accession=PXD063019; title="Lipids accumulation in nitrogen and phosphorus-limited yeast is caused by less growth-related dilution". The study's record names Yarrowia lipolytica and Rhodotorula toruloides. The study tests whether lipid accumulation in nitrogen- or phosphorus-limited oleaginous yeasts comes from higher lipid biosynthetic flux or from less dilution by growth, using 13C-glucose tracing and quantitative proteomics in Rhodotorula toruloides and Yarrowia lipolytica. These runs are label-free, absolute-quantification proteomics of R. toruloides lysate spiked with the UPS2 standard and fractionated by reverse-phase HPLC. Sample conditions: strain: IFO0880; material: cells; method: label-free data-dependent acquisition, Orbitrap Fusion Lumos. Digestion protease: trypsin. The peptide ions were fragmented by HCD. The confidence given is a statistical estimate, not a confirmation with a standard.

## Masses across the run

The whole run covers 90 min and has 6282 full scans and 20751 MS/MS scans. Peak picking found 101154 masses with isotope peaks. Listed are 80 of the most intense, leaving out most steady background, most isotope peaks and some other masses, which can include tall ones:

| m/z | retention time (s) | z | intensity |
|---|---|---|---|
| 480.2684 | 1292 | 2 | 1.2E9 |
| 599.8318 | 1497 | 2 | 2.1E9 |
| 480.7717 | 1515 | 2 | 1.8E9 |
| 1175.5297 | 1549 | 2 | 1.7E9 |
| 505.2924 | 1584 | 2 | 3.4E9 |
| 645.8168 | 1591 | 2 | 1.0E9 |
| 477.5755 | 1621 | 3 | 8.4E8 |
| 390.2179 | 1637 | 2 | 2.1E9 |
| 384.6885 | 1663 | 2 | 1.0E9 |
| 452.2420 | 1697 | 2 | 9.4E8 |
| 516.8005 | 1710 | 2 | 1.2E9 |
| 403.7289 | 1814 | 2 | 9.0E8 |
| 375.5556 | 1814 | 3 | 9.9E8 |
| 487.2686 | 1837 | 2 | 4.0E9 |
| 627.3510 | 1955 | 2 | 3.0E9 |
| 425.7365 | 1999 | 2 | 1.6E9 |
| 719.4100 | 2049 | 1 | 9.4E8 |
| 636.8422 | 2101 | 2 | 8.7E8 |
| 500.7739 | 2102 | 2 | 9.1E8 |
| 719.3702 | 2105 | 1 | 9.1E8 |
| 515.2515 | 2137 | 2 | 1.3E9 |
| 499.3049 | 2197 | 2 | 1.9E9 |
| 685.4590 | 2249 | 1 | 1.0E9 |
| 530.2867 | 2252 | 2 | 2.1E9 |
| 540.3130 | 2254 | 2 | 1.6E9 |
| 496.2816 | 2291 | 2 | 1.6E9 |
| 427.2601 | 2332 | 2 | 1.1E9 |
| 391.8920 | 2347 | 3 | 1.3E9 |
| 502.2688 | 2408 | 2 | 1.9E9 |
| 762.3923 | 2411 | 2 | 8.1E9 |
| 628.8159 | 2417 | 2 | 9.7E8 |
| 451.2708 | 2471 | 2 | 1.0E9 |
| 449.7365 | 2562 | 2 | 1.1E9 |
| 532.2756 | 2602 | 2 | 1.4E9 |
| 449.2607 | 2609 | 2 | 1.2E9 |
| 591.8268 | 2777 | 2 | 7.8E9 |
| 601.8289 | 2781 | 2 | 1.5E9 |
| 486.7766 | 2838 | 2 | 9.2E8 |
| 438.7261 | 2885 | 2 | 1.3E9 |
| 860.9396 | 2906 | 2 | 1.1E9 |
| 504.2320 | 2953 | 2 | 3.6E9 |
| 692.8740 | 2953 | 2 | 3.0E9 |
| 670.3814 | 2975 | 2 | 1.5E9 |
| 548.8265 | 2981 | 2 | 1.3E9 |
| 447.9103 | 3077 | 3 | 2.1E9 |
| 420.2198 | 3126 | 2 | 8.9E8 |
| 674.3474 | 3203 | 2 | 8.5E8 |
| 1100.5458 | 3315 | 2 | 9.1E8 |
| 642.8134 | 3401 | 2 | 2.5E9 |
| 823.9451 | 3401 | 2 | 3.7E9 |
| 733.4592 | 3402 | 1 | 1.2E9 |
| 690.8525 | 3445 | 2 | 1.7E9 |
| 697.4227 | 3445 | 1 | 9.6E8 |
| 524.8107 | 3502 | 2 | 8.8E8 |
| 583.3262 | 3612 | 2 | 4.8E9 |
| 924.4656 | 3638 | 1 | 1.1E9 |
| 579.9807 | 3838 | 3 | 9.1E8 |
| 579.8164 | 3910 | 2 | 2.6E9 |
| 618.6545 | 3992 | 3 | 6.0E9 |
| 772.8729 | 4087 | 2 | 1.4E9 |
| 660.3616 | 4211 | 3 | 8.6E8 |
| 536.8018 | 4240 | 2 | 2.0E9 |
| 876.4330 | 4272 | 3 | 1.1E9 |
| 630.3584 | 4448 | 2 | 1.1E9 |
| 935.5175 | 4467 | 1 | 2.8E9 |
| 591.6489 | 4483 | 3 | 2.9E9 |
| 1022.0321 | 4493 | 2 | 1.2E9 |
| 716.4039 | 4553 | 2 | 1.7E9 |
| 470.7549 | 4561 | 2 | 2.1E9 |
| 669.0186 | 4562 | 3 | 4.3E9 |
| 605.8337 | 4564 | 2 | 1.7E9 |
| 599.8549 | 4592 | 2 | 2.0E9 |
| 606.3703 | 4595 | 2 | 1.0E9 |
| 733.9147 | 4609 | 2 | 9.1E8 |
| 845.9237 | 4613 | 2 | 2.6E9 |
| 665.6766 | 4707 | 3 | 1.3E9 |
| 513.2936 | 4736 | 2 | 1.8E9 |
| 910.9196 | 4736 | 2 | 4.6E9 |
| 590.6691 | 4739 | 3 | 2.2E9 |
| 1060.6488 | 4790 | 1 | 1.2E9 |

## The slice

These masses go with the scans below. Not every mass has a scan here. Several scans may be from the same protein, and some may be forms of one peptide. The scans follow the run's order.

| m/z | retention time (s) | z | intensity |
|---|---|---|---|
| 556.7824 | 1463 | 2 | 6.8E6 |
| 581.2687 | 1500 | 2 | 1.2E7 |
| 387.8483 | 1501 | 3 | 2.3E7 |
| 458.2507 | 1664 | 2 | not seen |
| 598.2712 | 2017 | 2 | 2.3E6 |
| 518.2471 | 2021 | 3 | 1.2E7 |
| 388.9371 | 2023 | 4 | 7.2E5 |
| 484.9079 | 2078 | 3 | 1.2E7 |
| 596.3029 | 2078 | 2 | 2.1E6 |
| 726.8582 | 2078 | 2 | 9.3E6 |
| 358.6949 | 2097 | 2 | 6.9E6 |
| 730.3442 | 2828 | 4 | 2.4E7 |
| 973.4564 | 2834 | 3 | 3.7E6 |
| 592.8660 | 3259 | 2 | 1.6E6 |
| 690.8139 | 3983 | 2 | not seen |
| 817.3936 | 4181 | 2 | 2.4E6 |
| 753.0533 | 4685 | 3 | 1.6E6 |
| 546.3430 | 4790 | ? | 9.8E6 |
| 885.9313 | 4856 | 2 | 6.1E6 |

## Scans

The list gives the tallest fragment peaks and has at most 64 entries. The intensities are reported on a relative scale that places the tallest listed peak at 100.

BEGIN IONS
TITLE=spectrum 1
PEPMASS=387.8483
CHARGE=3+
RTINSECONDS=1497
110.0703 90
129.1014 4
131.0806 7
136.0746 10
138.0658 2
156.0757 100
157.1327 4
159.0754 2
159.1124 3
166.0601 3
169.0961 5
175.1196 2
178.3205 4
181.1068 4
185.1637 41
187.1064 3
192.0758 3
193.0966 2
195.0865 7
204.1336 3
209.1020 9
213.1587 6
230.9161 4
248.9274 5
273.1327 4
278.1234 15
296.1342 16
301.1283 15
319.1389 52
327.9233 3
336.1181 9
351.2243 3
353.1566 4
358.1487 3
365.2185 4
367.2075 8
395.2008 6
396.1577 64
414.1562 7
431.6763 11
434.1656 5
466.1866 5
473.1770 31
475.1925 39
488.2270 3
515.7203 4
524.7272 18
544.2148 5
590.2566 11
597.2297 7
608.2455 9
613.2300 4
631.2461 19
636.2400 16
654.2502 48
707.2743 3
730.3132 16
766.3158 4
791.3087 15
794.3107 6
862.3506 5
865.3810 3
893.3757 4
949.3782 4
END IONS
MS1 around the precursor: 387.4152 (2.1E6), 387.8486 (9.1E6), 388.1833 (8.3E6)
Peak labels: 110.0703 = H immonium; 131.0806 = internal SA-CO; 136.0746 = Y immonium; 138.0658 = y1-H2O; 156.0757 = y1; 159.0754 = internal SA; 159.1124 = internal VS-CO; 169.0961 = internal VS-H2O; 181.1068 = internal AH-CO; 185.1637 = a2; 187.1064 = internal VS; 195.0865 = internal HG; 209.1020 = internal AH; 213.1587 = b2; 278.1234 = internal SAH-H2O; 296.1342 = internal SAH; 301.1283 = y2-H2O; 319.1389 = y2; 336.1181 = internal GYD; 353.1566 = internal SAHG; 358.1487 = internal HGY; 395.2008 = internal VSAH; 396.1577 = y6(2+); 431.6763 = y7(2+); 434.1656 = y3; 466.1866 = y8-H2O(2+); 473.1770 = internal HGYD; 475.1925 = y8(2+); 515.7203 = y9-H2O(2+); 524.7272 = y9(2+); 597.2297 = y4; 636.2400 = y5-H2O; 654.2502 = y5; 791.3087 = y6; 862.3506 = y7; 949.3782 = y8
First choice: IVSAHGYDYH
Confidence: 0.99
Next best: n/a

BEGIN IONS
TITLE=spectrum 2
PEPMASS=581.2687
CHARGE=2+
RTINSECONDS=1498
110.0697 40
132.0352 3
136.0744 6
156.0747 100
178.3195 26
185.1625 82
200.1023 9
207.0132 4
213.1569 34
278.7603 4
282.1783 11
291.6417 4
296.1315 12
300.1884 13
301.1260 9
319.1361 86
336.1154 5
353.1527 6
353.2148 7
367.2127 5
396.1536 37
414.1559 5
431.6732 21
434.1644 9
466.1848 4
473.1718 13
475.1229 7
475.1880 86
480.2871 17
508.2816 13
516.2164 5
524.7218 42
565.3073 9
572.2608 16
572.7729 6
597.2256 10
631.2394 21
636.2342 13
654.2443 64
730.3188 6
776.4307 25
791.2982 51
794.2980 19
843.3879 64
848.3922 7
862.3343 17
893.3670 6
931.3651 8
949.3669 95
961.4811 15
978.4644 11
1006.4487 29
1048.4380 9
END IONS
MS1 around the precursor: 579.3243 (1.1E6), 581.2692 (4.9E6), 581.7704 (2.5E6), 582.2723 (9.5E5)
The same neutral mass as scan 1, in a different charge state and at about the same time. Recurring here: scan 1's y5, y6, y6(2+), y7, y7(2+), y8, y8(2+) and y9(2+).
Peak labels: 110.0697 = H immonium; 136.0744 = Y immonium; 156.0747 = y1; 185.1625 = a2; 213.1569 = b2; 282.1783 = b3-H2O; 296.1315 = internal SAH; 300.1884 = b3; 301.1260 = y2-H2O; 319.1361 = y2; 336.1154 = internal GYD; 353.1527 = internal SAHG; 353.2148 = b4-H2O; 396.1536 = y6(2+); 431.6732 = y7(2+); 434.1644 = y3; 466.1848 = y8-H2O(2+); 473.1718 = internal HGYD; 475.1880 = y8(2+); 480.2871 = a5; 508.2816 = b5; 524.7218 = y9(2+); 565.3073 = b6; 572.2608 = precursor-H2O(2+); 597.2256 = y4; 636.2342 = y5-H2O; 654.2443 = y5; 791.2982 = y6; 843.3879 = b8; 862.3343 = y7; 931.3651 = y8-H2O; 949.3669 = y8; 1006.4487 = b9; 1048.4380 = y9
First choice: IVSAHGYDYH
Confidence: 0.99
Next best: n/a

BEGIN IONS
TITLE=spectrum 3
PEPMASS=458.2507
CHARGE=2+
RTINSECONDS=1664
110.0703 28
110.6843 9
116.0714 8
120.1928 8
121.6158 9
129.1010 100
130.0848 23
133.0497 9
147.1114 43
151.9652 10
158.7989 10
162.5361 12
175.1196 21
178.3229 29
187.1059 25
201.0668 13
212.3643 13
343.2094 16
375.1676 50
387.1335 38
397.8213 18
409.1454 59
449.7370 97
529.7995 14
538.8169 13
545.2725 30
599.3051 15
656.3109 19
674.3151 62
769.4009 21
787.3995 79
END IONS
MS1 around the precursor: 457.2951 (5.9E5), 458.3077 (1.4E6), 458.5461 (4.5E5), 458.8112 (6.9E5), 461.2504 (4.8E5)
Peak labels: 129.1010 = y1-H2O; 130.0848 = y1-NH3; 147.1114 = y1; 375.1676 = y2; 449.7370 = precursor-NH3(2+); 545.2725 = y4; 656.3109 = y5-H2O; 674.3151 = y5; 787.3995 = y6
First choice: KLEAVC(nem)K
Confidence: 0.95
Next best: n/a

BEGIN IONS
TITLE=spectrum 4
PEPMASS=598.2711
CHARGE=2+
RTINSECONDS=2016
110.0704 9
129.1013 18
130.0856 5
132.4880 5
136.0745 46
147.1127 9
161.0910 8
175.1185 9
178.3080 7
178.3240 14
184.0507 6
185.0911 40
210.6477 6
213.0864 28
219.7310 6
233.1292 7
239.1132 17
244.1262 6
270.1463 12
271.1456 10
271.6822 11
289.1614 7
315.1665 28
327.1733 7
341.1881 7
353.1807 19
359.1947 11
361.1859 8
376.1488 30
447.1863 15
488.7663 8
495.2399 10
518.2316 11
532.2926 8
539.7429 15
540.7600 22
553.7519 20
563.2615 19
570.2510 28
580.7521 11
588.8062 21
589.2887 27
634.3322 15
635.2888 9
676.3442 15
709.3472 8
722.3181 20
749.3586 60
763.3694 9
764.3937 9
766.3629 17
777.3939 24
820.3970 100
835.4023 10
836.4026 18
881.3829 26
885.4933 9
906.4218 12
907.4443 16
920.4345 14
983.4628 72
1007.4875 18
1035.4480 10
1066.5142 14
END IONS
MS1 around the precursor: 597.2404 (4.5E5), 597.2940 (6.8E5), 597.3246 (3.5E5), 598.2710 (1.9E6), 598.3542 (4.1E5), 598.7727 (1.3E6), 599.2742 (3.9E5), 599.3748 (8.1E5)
Peak labels: 136.0745 = Y immonium; 161.0910 = y2; 185.0911 = a2; 213.0864 = b2; 315.1665 = y4; 376.1488 = b3; 447.1863 = b4; 518.2316 = b9(2+); 540.7600 = y10(2+); 553.7519 = b10(2+); 634.3322 = y6; 749.3586 = y7; 820.3970 = y8; 881.3829 = b7; 983.4628 = y9; 1035.4480 = b9
First choice: DPYADRYPGAA
Confidence: 0.99
Next best: n/a

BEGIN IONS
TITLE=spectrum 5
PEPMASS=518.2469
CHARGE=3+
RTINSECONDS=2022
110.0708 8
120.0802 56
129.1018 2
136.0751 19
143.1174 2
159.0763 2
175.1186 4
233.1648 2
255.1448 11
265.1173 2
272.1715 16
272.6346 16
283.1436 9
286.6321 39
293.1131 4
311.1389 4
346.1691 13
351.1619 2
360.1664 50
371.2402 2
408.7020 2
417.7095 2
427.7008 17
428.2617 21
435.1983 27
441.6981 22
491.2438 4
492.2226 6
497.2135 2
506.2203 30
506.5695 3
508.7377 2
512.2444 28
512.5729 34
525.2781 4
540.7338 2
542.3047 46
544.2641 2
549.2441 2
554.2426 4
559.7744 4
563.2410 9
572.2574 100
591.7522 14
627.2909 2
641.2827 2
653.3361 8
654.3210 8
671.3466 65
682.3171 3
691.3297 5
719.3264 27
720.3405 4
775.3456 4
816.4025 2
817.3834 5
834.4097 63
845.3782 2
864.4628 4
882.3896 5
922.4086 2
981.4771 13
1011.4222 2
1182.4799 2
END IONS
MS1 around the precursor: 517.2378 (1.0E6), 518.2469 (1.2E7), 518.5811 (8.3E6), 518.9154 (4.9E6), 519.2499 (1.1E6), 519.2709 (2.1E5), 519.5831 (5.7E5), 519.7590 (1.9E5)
Peak labels: 110.0708 = H immonium; 120.0802 = F immonium; 136.0751 = Y immonium; 175.1186 = y1; 255.1448 = y2-NH3; 265.1173 = internal YE-CO; 272.1715 = y2; 283.1436 = internal FY-CO; 286.6321 = b4(2+); 293.1131 = internal YE; 311.1389 = internal FY; 351.1619 = b5-H2O(2+); 360.1664 = b5(2+); 371.2402 = y3; 408.7020 = y7-H2O(2+); 417.7095 = y7(2+); 428.2617 = y4; 435.1983 = b3; 441.6981 = b6(2+); 491.2438 = y8(2+); 497.2135 = b7-H2O(2+); 506.2203 = b7(2+); 512.2444 = precursor-H2O(3+); 512.5729 = precursor-NH3(3+); 525.2781 = y5-NH3; 542.3047 = y5; 544.2641 = a4; 554.2426 = b4-H2O; 559.7744 = y9(2+); 563.2410 = b8(2+); 572.2574 = b4; 591.7522 = b9(2+); 641.2827 = b10(2+); 653.3361 = y6-H2O; 654.3210 = y6-NH3; 671.3466 = y6; 691.3297 = a5; 719.3264 = b5; 816.4025 = y7-H2O; 817.3834 = y7-NH3; 834.4097 = y7; 882.3896 = b6; 981.4771 = y8; 1011.4222 = b7
First choice: RYDHFYENGVPR
Confidence: 0.99
Next best: n/a

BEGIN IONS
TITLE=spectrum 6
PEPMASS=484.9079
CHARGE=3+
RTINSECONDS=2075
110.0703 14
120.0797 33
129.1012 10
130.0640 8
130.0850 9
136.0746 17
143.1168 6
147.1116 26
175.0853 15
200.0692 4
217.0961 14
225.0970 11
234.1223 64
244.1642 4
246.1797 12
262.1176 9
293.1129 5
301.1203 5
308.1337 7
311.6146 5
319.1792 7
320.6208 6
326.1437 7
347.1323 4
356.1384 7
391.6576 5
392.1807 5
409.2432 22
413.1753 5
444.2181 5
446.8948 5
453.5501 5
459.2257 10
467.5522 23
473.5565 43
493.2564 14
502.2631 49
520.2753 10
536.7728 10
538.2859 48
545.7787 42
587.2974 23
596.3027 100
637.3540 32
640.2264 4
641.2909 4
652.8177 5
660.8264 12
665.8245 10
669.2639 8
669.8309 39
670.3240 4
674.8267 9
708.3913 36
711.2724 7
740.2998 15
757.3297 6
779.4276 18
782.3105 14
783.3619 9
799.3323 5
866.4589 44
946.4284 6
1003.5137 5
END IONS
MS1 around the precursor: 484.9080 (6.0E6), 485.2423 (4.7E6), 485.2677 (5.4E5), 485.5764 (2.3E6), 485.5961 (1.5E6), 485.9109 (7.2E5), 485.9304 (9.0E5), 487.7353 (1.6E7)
Peak labels: 110.0703 = H immonium; 120.0797 = F immonium; 129.1012 = y1-H2O; 130.0850 = y1-NH3; 136.0746 = Y immonium; 147.1116 = y1; 225.0970 = internal SH; 234.1223 = a2; 246.1797 = y2; 262.1176 = b2; 293.1129 = internal EY; 308.1337 = internal TSH-H2O; 319.1792 = y5(2+); 326.1437 = internal TSH; 392.1807 = internal VEY; 409.2432 = y3; 413.1753 = internal TSHS; 446.8948 = y12(3+); 493.2564 = y9-H2O(2+); 502.2631 = y9(2+); 520.2753 = y4-H2O; 536.7728 = y10-H2O(2+); 538.2859 = y4; 545.7787 = y10(2+); 587.2974 = y11-H2O(2+); 596.3027 = y11(2+); 637.3540 = y5; 660.8264 = y12-H2O(2+); 669.8309 = y12(2+); 708.3913 = y6; 779.4276 = y7; 799.3323 = b8-NH3; 866.4589 = y8; 1003.5137 = y9
First choice: NFTSHSAAVEYVK
Confidence: 0.99
Next best: n/a

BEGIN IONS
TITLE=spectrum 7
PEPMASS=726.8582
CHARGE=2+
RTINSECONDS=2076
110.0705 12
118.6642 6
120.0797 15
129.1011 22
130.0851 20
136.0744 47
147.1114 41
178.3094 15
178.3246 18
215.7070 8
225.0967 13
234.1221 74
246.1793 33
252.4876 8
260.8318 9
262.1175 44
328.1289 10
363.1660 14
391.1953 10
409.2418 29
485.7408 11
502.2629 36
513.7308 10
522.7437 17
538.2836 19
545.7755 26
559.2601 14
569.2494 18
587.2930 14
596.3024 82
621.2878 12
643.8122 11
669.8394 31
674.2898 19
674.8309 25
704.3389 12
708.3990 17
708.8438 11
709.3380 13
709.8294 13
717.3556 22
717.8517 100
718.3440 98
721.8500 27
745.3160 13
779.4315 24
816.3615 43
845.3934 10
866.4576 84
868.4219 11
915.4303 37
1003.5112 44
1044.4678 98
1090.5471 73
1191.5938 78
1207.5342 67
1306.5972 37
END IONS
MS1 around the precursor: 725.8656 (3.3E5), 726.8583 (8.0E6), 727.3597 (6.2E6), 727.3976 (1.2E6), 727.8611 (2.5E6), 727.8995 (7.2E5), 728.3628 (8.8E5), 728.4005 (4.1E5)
The same neutral mass as scan 6, at another charge and at about the same time. The peaks in common include scan 6's y6, y7, y8, y9, y9(2+), y10(2+), y11(2+) and y12(2+).
Peak labels: 110.0705 = H immonium; 120.0797 = F immonium; 129.1011 = y1-H2O; 130.0851 = y1-NH3; 136.0744 = Y immonium; 147.1114 = y1; 225.0967 = internal SH; 234.1221 = a2; 246.1793 = y2; 262.1175 = b2; 363.1660 = b3; 409.2418 = y3; 502.2629 = y9(2+); 513.7308 = b10-H2O(2+); 522.7437 = b10(2+); 538.2836 = y4; 545.7755 = y10(2+); 569.2494 = b5-H2O; 587.2930 = y11-H2O(2+); 596.3024 = y11(2+); 669.8394 = y12(2+); 674.2898 = b6; 708.3990 = y6; 717.8517 = precursor-H2O(2+); 718.3440 = precursor-NH3(2+); 745.3160 = b7; 779.4315 = y7; 816.3615 = b8; 866.4576 = y8; 915.4303 = b9; 1003.5112 = y9; 1044.4678 = b10; 1090.5471 = y10; 1191.5938 = y11; 1207.5342 = b11; 1306.5972 = b12
First choice: NFTSHSAAVEYVK
Confidence: 0.99
Next best: n/a

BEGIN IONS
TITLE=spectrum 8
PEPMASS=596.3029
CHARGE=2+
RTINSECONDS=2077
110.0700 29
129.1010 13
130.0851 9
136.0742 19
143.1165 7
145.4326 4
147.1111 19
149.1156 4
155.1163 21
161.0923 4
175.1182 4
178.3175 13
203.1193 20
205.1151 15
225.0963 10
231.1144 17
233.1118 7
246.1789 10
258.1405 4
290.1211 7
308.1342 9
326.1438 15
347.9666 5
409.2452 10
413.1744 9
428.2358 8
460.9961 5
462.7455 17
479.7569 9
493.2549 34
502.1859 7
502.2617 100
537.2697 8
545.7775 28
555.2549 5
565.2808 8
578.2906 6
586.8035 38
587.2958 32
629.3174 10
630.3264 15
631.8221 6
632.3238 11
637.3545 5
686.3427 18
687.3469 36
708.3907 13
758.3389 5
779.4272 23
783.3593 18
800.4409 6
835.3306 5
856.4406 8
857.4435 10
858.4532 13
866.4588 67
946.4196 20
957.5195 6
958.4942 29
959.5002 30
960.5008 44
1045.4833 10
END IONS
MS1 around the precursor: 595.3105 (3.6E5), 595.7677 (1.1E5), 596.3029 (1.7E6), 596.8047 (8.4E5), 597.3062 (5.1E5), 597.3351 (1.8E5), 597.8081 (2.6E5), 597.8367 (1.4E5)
Relative to scan 7, this peptide measures about 261.11 Da lighter. The two peak together, so the shorter may have broken off the longer in the ion source. The peaks in common include that scan's y1, y2, y3, y6, y7, y8, y9(2+) and y10(2+). Shifted by that mass: that scan's b6 to 413.1744 (b4 here), b8 to 555.2549 (b6 here), b10 to 783.3593 (b8 here), b11 to 946.4196 (b9 here), b12 to 1045.4833 (b10 here).
Peak labels: 110.0700 = H immonium; 129.1010 = y1-H2O; 130.0851 = y1-NH3; 136.0742 = Y immonium; 147.1111 = y1; 161.0923 = a2; 225.0963 = internal SH; 246.1789 = y2; 308.1342 = b3-H2O; 326.1438 = b3; 409.2452 = y3; 413.1744 = b4; 493.2549 = y9-H2O(2+); 502.2617 = y9(2+); 537.2697 = y10-NH3(2+); 545.7775 = y10(2+); 555.2549 = b6; 587.2958 = precursor-H2O(2+); 637.3545 = y5; 708.3907 = y6; 779.4272 = y7; 783.3593 = b8; 866.4588 = y8; 946.4196 = b9; 1045.4833 = b10
First choice: TSHSAAVEYVK
Confidence: 0.99
Next best: n/a

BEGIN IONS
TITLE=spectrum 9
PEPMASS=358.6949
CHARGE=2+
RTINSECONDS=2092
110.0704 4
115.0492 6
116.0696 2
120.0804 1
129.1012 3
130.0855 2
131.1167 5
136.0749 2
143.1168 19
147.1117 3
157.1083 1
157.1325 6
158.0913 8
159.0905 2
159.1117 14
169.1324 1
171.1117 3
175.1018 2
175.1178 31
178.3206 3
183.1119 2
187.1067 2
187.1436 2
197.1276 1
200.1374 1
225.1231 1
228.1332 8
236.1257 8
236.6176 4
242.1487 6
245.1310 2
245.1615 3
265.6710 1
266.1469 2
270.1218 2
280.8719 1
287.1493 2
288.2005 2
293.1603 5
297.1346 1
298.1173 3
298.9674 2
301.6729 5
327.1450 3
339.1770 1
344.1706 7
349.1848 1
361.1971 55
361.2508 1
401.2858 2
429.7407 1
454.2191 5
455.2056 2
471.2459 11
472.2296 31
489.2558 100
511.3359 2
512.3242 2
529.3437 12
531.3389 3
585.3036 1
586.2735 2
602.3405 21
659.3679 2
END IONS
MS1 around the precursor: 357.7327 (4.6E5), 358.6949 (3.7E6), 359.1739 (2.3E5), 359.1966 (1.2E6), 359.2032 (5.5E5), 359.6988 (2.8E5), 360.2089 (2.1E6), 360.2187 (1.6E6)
Peak labels: 115.0492 = b2; 143.1168 = internal GL-CO; 157.1083 = y1-H2O; 158.0913 = y1-NH3; 159.0905 = W immonium; 171.1117 = internal GL; 175.1178 = y1; 200.1374 = a3; 228.1332 = b3; 236.6176 = y4-NH3(2+); 242.1487 = internal GLA; 245.1310 = y4(2+); 293.1603 = y5-NH3(2+); 301.6729 = y5(2+); 344.1706 = y2-NH3; 361.1971 = y2; 471.2459 = y4-H2O; 472.2296 = y4-NH3; 489.2558 = y4; 602.3405 = y5; 659.3679 = y6
First choice: GGLAGWR
Confidence: 0.60
Next best: n/a

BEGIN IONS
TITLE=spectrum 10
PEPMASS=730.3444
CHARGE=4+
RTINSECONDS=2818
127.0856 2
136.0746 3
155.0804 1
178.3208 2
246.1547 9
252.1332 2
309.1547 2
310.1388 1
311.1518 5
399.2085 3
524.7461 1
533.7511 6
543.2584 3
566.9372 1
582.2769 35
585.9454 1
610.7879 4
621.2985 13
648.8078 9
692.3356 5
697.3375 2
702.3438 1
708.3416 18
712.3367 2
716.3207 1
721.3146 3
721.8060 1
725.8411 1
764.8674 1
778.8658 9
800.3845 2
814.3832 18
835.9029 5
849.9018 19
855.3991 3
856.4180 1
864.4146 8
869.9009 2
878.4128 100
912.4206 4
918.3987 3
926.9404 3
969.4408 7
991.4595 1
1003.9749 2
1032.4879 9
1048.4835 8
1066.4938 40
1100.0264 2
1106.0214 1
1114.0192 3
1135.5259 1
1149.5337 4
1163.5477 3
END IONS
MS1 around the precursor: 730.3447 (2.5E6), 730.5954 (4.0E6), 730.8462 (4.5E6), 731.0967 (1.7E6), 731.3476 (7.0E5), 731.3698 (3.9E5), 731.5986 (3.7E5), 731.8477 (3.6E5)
Peak labels: 127.0856 = internal GP-CO; 136.0746 = Y immonium; 155.0804 = internal GP; 246.1547 = y2; 252.1332 = internal GPP; 309.1547 = internal GPPG; 310.1388 = internal PPD; 311.1518 = y5(2+); 399.2085 = b4; 524.7461 = y10-H2O(2+); 533.7511 = y10(2+); 543.2584 = b15(3+); 566.9372 = b16(3+); 582.2769 = y11(2+); 585.9454 = b17(3+); 610.7879 = y12(2+); 621.2985 = y5; 648.8078 = b12(2+); 692.3356 = y6; 697.3375 = b13(2+); 708.3416 = b7; 725.8411 = precursor-H2O(4+); 778.8658 = b14(2+); 814.3832 = b15(2+); 849.9018 = b16(2+); 855.3991 = y7; 869.9009 = b17-NH3(2+); 878.4128 = b17(2+); 912.4206 = y8; 926.9404 = b18(2+); 969.4408 = y9; 1003.9749 = b20(2+); 1032.4879 = b21(2+); 1048.4835 = y10-H2O; 1066.4938 = y10; 1106.0214 = y21(2+); 1114.0192 = b22(2+); 1149.5337 = b23(2+); 1163.5477 = y11
First choice: RNGAPPDPYGRDPYAAGPPGGYAPYDAR
Confidence: 0.99
Next best: n/a

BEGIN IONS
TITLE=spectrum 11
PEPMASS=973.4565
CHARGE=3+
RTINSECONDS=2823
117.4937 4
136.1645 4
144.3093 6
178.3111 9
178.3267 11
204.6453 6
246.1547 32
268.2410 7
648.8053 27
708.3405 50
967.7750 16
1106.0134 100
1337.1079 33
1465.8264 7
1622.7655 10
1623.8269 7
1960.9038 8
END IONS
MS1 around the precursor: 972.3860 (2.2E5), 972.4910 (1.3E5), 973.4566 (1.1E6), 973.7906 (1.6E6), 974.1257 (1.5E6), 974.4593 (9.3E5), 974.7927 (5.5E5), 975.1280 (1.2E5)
The same neutral mass as scan 10, at another charge and at about the same time. Recurring here: scan 10's b7, b12(2+), y2 and y21(2+).
Peak labels: 246.1547 = y2; 648.8053 = b12(2+); 708.3405 = b7; 967.7750 = precursor-NH3(3+); 1106.0134 = y21(2+); 1337.1079 = b26(2+); 1622.7655 = y16
First choice: RNGAPPDPYGRDPYAAGPPGGYAPYDAR
Confidence: 0.60
Next best: n/a

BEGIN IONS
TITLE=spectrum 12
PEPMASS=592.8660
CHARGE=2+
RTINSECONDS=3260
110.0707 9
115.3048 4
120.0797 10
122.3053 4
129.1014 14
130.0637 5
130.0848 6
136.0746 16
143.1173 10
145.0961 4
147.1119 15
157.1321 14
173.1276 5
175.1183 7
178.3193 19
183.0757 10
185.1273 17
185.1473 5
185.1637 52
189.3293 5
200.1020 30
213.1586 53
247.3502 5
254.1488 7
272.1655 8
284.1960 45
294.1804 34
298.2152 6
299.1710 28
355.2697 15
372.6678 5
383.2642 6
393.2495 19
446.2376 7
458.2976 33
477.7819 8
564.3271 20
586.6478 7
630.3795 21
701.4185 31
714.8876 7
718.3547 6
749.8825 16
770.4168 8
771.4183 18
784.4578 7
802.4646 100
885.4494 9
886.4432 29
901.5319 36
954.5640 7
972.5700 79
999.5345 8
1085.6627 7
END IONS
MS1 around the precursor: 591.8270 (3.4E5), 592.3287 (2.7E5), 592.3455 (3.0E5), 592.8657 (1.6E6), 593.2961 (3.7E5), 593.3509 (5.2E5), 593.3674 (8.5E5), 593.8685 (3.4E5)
Peak labels: 129.1014 = y1-H2O; 130.0848 = y1-NH3; 147.1119 = y1; 157.1321 = internal LA-CO; 185.1273 = internal LA; 185.1637 = a2; 213.1586 = b2; 284.1960 = b3; 355.2697 = a4; 383.2642 = b4; 458.2976 = y4; 477.7819 = y10-H2O(2+); 630.3795 = y6; 701.4185 = y7; 784.4578 = y8-H2O; 802.4646 = y8; 901.5319 = y9; 954.5640 = y10-H2O; 972.5700 = y10; 1085.6627 = y11
First choice: VLAVTATAPTLK
Confidence: 0.99
Next best: n/a

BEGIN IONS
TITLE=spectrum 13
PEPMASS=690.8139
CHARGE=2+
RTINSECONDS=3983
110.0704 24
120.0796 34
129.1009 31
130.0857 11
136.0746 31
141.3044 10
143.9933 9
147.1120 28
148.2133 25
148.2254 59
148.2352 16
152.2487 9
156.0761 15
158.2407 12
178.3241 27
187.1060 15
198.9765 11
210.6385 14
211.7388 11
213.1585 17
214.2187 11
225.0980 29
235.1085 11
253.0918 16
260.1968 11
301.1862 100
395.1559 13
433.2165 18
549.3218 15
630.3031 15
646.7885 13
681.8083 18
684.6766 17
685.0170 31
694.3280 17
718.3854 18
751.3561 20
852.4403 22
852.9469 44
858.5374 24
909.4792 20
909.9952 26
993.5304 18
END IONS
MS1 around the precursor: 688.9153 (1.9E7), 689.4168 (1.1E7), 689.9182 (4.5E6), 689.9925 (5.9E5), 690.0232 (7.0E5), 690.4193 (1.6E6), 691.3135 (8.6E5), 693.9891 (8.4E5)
Peak labels: no assignments
First choice: no confident match

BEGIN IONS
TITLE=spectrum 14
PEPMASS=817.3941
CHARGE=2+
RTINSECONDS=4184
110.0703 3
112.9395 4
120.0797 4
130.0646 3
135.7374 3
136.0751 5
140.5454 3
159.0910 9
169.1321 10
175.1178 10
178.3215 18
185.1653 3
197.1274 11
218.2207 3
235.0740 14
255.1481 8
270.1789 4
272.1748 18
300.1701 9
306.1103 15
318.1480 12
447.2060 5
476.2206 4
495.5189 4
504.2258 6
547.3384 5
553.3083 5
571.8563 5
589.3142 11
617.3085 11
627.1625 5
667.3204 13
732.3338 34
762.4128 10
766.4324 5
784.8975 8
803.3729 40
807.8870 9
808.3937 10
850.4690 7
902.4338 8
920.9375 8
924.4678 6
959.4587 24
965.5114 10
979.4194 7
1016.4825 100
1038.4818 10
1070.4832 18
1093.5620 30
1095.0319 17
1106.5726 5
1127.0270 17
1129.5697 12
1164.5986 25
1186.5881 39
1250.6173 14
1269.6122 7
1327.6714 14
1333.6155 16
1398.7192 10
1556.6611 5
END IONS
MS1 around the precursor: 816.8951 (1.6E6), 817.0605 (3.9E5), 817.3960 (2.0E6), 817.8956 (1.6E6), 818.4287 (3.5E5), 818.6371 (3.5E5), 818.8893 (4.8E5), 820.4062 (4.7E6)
Peak labels: 159.0910 = W immonium; 175.1178 = y1; 272.1748 = a2; 300.1701 = b2; 318.1480 = internal LM(ox)G; 447.2060 = b3; 504.2258 = b4; 553.3083 = b5-CH4SO; 589.3142 = a5; 617.3085 = b5; 667.3204 = y13(2+); 732.3338 = y6; 784.8975 = precursor-CH4SO(2+); 803.3729 = y7; 807.8870 = precursor-H2O(2+); 808.3937 = precursor-NH3(2+); 902.4338 = y8; 959.4587 = y9; 1016.4825 = y10; 1129.5697 = y11; 1186.5881 = y12; 1333.6155 = y13
First choice: WLM(ox)GLGGVAPEEMAR with an M+1 precursor
Confidence: 0.99
Next best: n/a

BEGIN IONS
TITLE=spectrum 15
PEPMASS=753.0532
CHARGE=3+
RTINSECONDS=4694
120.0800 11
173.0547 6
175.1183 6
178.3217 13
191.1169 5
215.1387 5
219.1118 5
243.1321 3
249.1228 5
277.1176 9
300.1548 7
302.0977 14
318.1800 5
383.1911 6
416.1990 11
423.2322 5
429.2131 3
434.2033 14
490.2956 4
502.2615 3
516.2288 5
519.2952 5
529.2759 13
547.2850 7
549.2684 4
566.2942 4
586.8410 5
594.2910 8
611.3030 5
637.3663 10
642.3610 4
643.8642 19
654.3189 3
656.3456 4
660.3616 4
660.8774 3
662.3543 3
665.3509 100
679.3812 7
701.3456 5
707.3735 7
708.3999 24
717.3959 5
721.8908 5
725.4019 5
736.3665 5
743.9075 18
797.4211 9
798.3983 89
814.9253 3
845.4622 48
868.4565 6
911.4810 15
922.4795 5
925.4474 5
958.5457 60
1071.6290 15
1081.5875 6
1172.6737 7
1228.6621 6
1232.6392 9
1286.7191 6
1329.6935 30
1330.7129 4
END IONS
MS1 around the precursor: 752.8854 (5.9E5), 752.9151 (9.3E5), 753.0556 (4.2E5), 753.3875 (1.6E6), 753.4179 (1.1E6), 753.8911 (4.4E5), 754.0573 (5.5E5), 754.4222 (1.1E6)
Peak labels: 120.0800 = F immonium; 173.0547 = b2; 300.1548 = internal IDA; 302.0977 = b3; 516.2288 = b5; 611.3030 = b6-H2O; 656.3456 = y12-H2O(2+); 665.3509 = y12(2+); 721.8908 = y13(2+); 814.9253 = y15(2+); 922.4795 = y8; 1232.6392 = y11; 1329.6935 = y12
First choice: GDEITIDALPPNVYVFHAGTK
Confidence: 0.90
Next best: n/a
Likely co-fragmented peptide: AFNTILHAFTTLR, 2+, precursor 752.92. Ions: 175.1183 = y1; 219.1118 = b2; 434.2033 = b4; 490.2956 = y4; 547.2850 = b5; 637.3663 = y5; 708.3999 = y6; 845.4622 = y7; 958.5457 = y8; 1071.6290 = y9; 1172.6737 = y10; 1286.7191 = y11; 1330.7129 = b12

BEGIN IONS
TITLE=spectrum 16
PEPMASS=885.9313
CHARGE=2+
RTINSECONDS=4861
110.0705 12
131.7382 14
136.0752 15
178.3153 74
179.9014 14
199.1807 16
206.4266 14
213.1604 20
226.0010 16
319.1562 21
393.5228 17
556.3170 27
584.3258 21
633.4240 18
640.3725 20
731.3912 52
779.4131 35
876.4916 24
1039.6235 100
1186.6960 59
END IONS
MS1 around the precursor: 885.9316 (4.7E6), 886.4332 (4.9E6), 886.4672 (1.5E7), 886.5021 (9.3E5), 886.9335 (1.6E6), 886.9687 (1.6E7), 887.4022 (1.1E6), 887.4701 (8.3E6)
Peak labels: no assignments
First choice: not identified

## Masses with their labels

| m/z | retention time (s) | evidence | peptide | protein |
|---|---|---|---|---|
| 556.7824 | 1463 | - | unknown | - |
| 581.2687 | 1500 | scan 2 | IVSAHGYDYH | Aminoimidazole ribonucleotide synthetase (A0A0K3CDP7) |
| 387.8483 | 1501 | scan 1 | IVSAHGYDYH | Aminoimidazole ribonucleotide synthetase (A0A0K3CDP7) |
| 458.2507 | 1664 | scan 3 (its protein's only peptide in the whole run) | KLEAVC(nem)K | Uncharacterized protein (A0A0K3CLE9) (rests on one peptide) |
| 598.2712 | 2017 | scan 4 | DPYADRYPGAA | RHTO0S02e06788g1_1 (A0A061AI23) |
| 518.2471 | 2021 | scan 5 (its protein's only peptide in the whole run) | RYDHFYENGVPR | BY PROTMAP: gi|472581364|gb|EMS19103.1| DnaJ family protein [Rhodosporidium toruloides NP11] gi|647395449|emb|CDR36869.1| RHTO0S02e07910g1_1 [Rhodosporidium toruloides] (A0A0K3CMW5) (rests on one peptide) |
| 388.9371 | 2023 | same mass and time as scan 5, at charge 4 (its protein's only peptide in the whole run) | RYDHFYENGVPR | BY PROTMAP: gi|472581364|gb|EMS19103.1| DnaJ family protein [Rhodosporidium toruloides NP11] gi|647395449|emb|CDR36869.1| RHTO0S02e07910g1_1 [Rhodosporidium toruloides] (A0A0K3CMW5) (rests on one peptide) |
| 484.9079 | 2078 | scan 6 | NFTSHSAAVEYVK | Aminoimidazole ribonucleotide synthetase (A0A0K3CDP7) |
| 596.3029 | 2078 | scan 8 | TSHSAAVEYVK | Aminoimidazole ribonucleotide synthetase (A0A0K3CDP7) |
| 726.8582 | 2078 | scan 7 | NFTSHSAAVEYVK | Aminoimidazole ribonucleotide synthetase (A0A0K3CDP7) |
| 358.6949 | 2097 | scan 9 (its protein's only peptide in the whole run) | GGLAGWR (uncertain) | Major facilitator superfamily domain-containing protein (A0A1D8N8N7), if the peptide is right (rests on one peptide) |
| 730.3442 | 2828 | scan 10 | RNGAPPDPYGRDPYAAGPPGGYAPYDAR | RHTO0S02e06788g1_1 (A0A061AI23) |
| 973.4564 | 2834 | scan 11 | RNGAPPDPYGRDPYAAGPPGGYAPYDAR (uncertain) | RHTO0S02e06788g1_1 (A0A061AI23), if the peptide is right |
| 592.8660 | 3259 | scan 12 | VLAVTATAPTLK | Aminoimidazole ribonucleotide synthetase (A0A0K3CDP7) |
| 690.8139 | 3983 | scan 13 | unknown | - |
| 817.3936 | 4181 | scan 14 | WLM(ox)GLGGVAPEEMAR with an M+1 precursor | Aminoimidazole ribonucleotide synthetase (A0A0K3CDP7) |
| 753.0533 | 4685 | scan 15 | GDEITIDALPPNVYVFHAGTK | Aminoimidazole ribonucleotide synthetase (A0A0K3CDP7) |
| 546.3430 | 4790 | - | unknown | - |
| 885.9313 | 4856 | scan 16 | unknown | - |

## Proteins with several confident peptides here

- Scans 1, 2, 6, 7, 8, 12, 14 and 15: 6 peptides of Aminoimidazole ribonucleotide synthetase (FGENESH: predicted gene_5.449, A0A0K3CDP7). These scans cover residues 136-148, 361-381, 395-406, 640-649 and 724-738 of its 796 residues.
- Scans 4 and 10: 2 peptides of RHTO0S02e06788g1_1 (RHTO0S_02e06788g, A0A061AI23). These scans cover residues 376-386 and 474-501 of its 529 residues. Scan 11 may belong here too.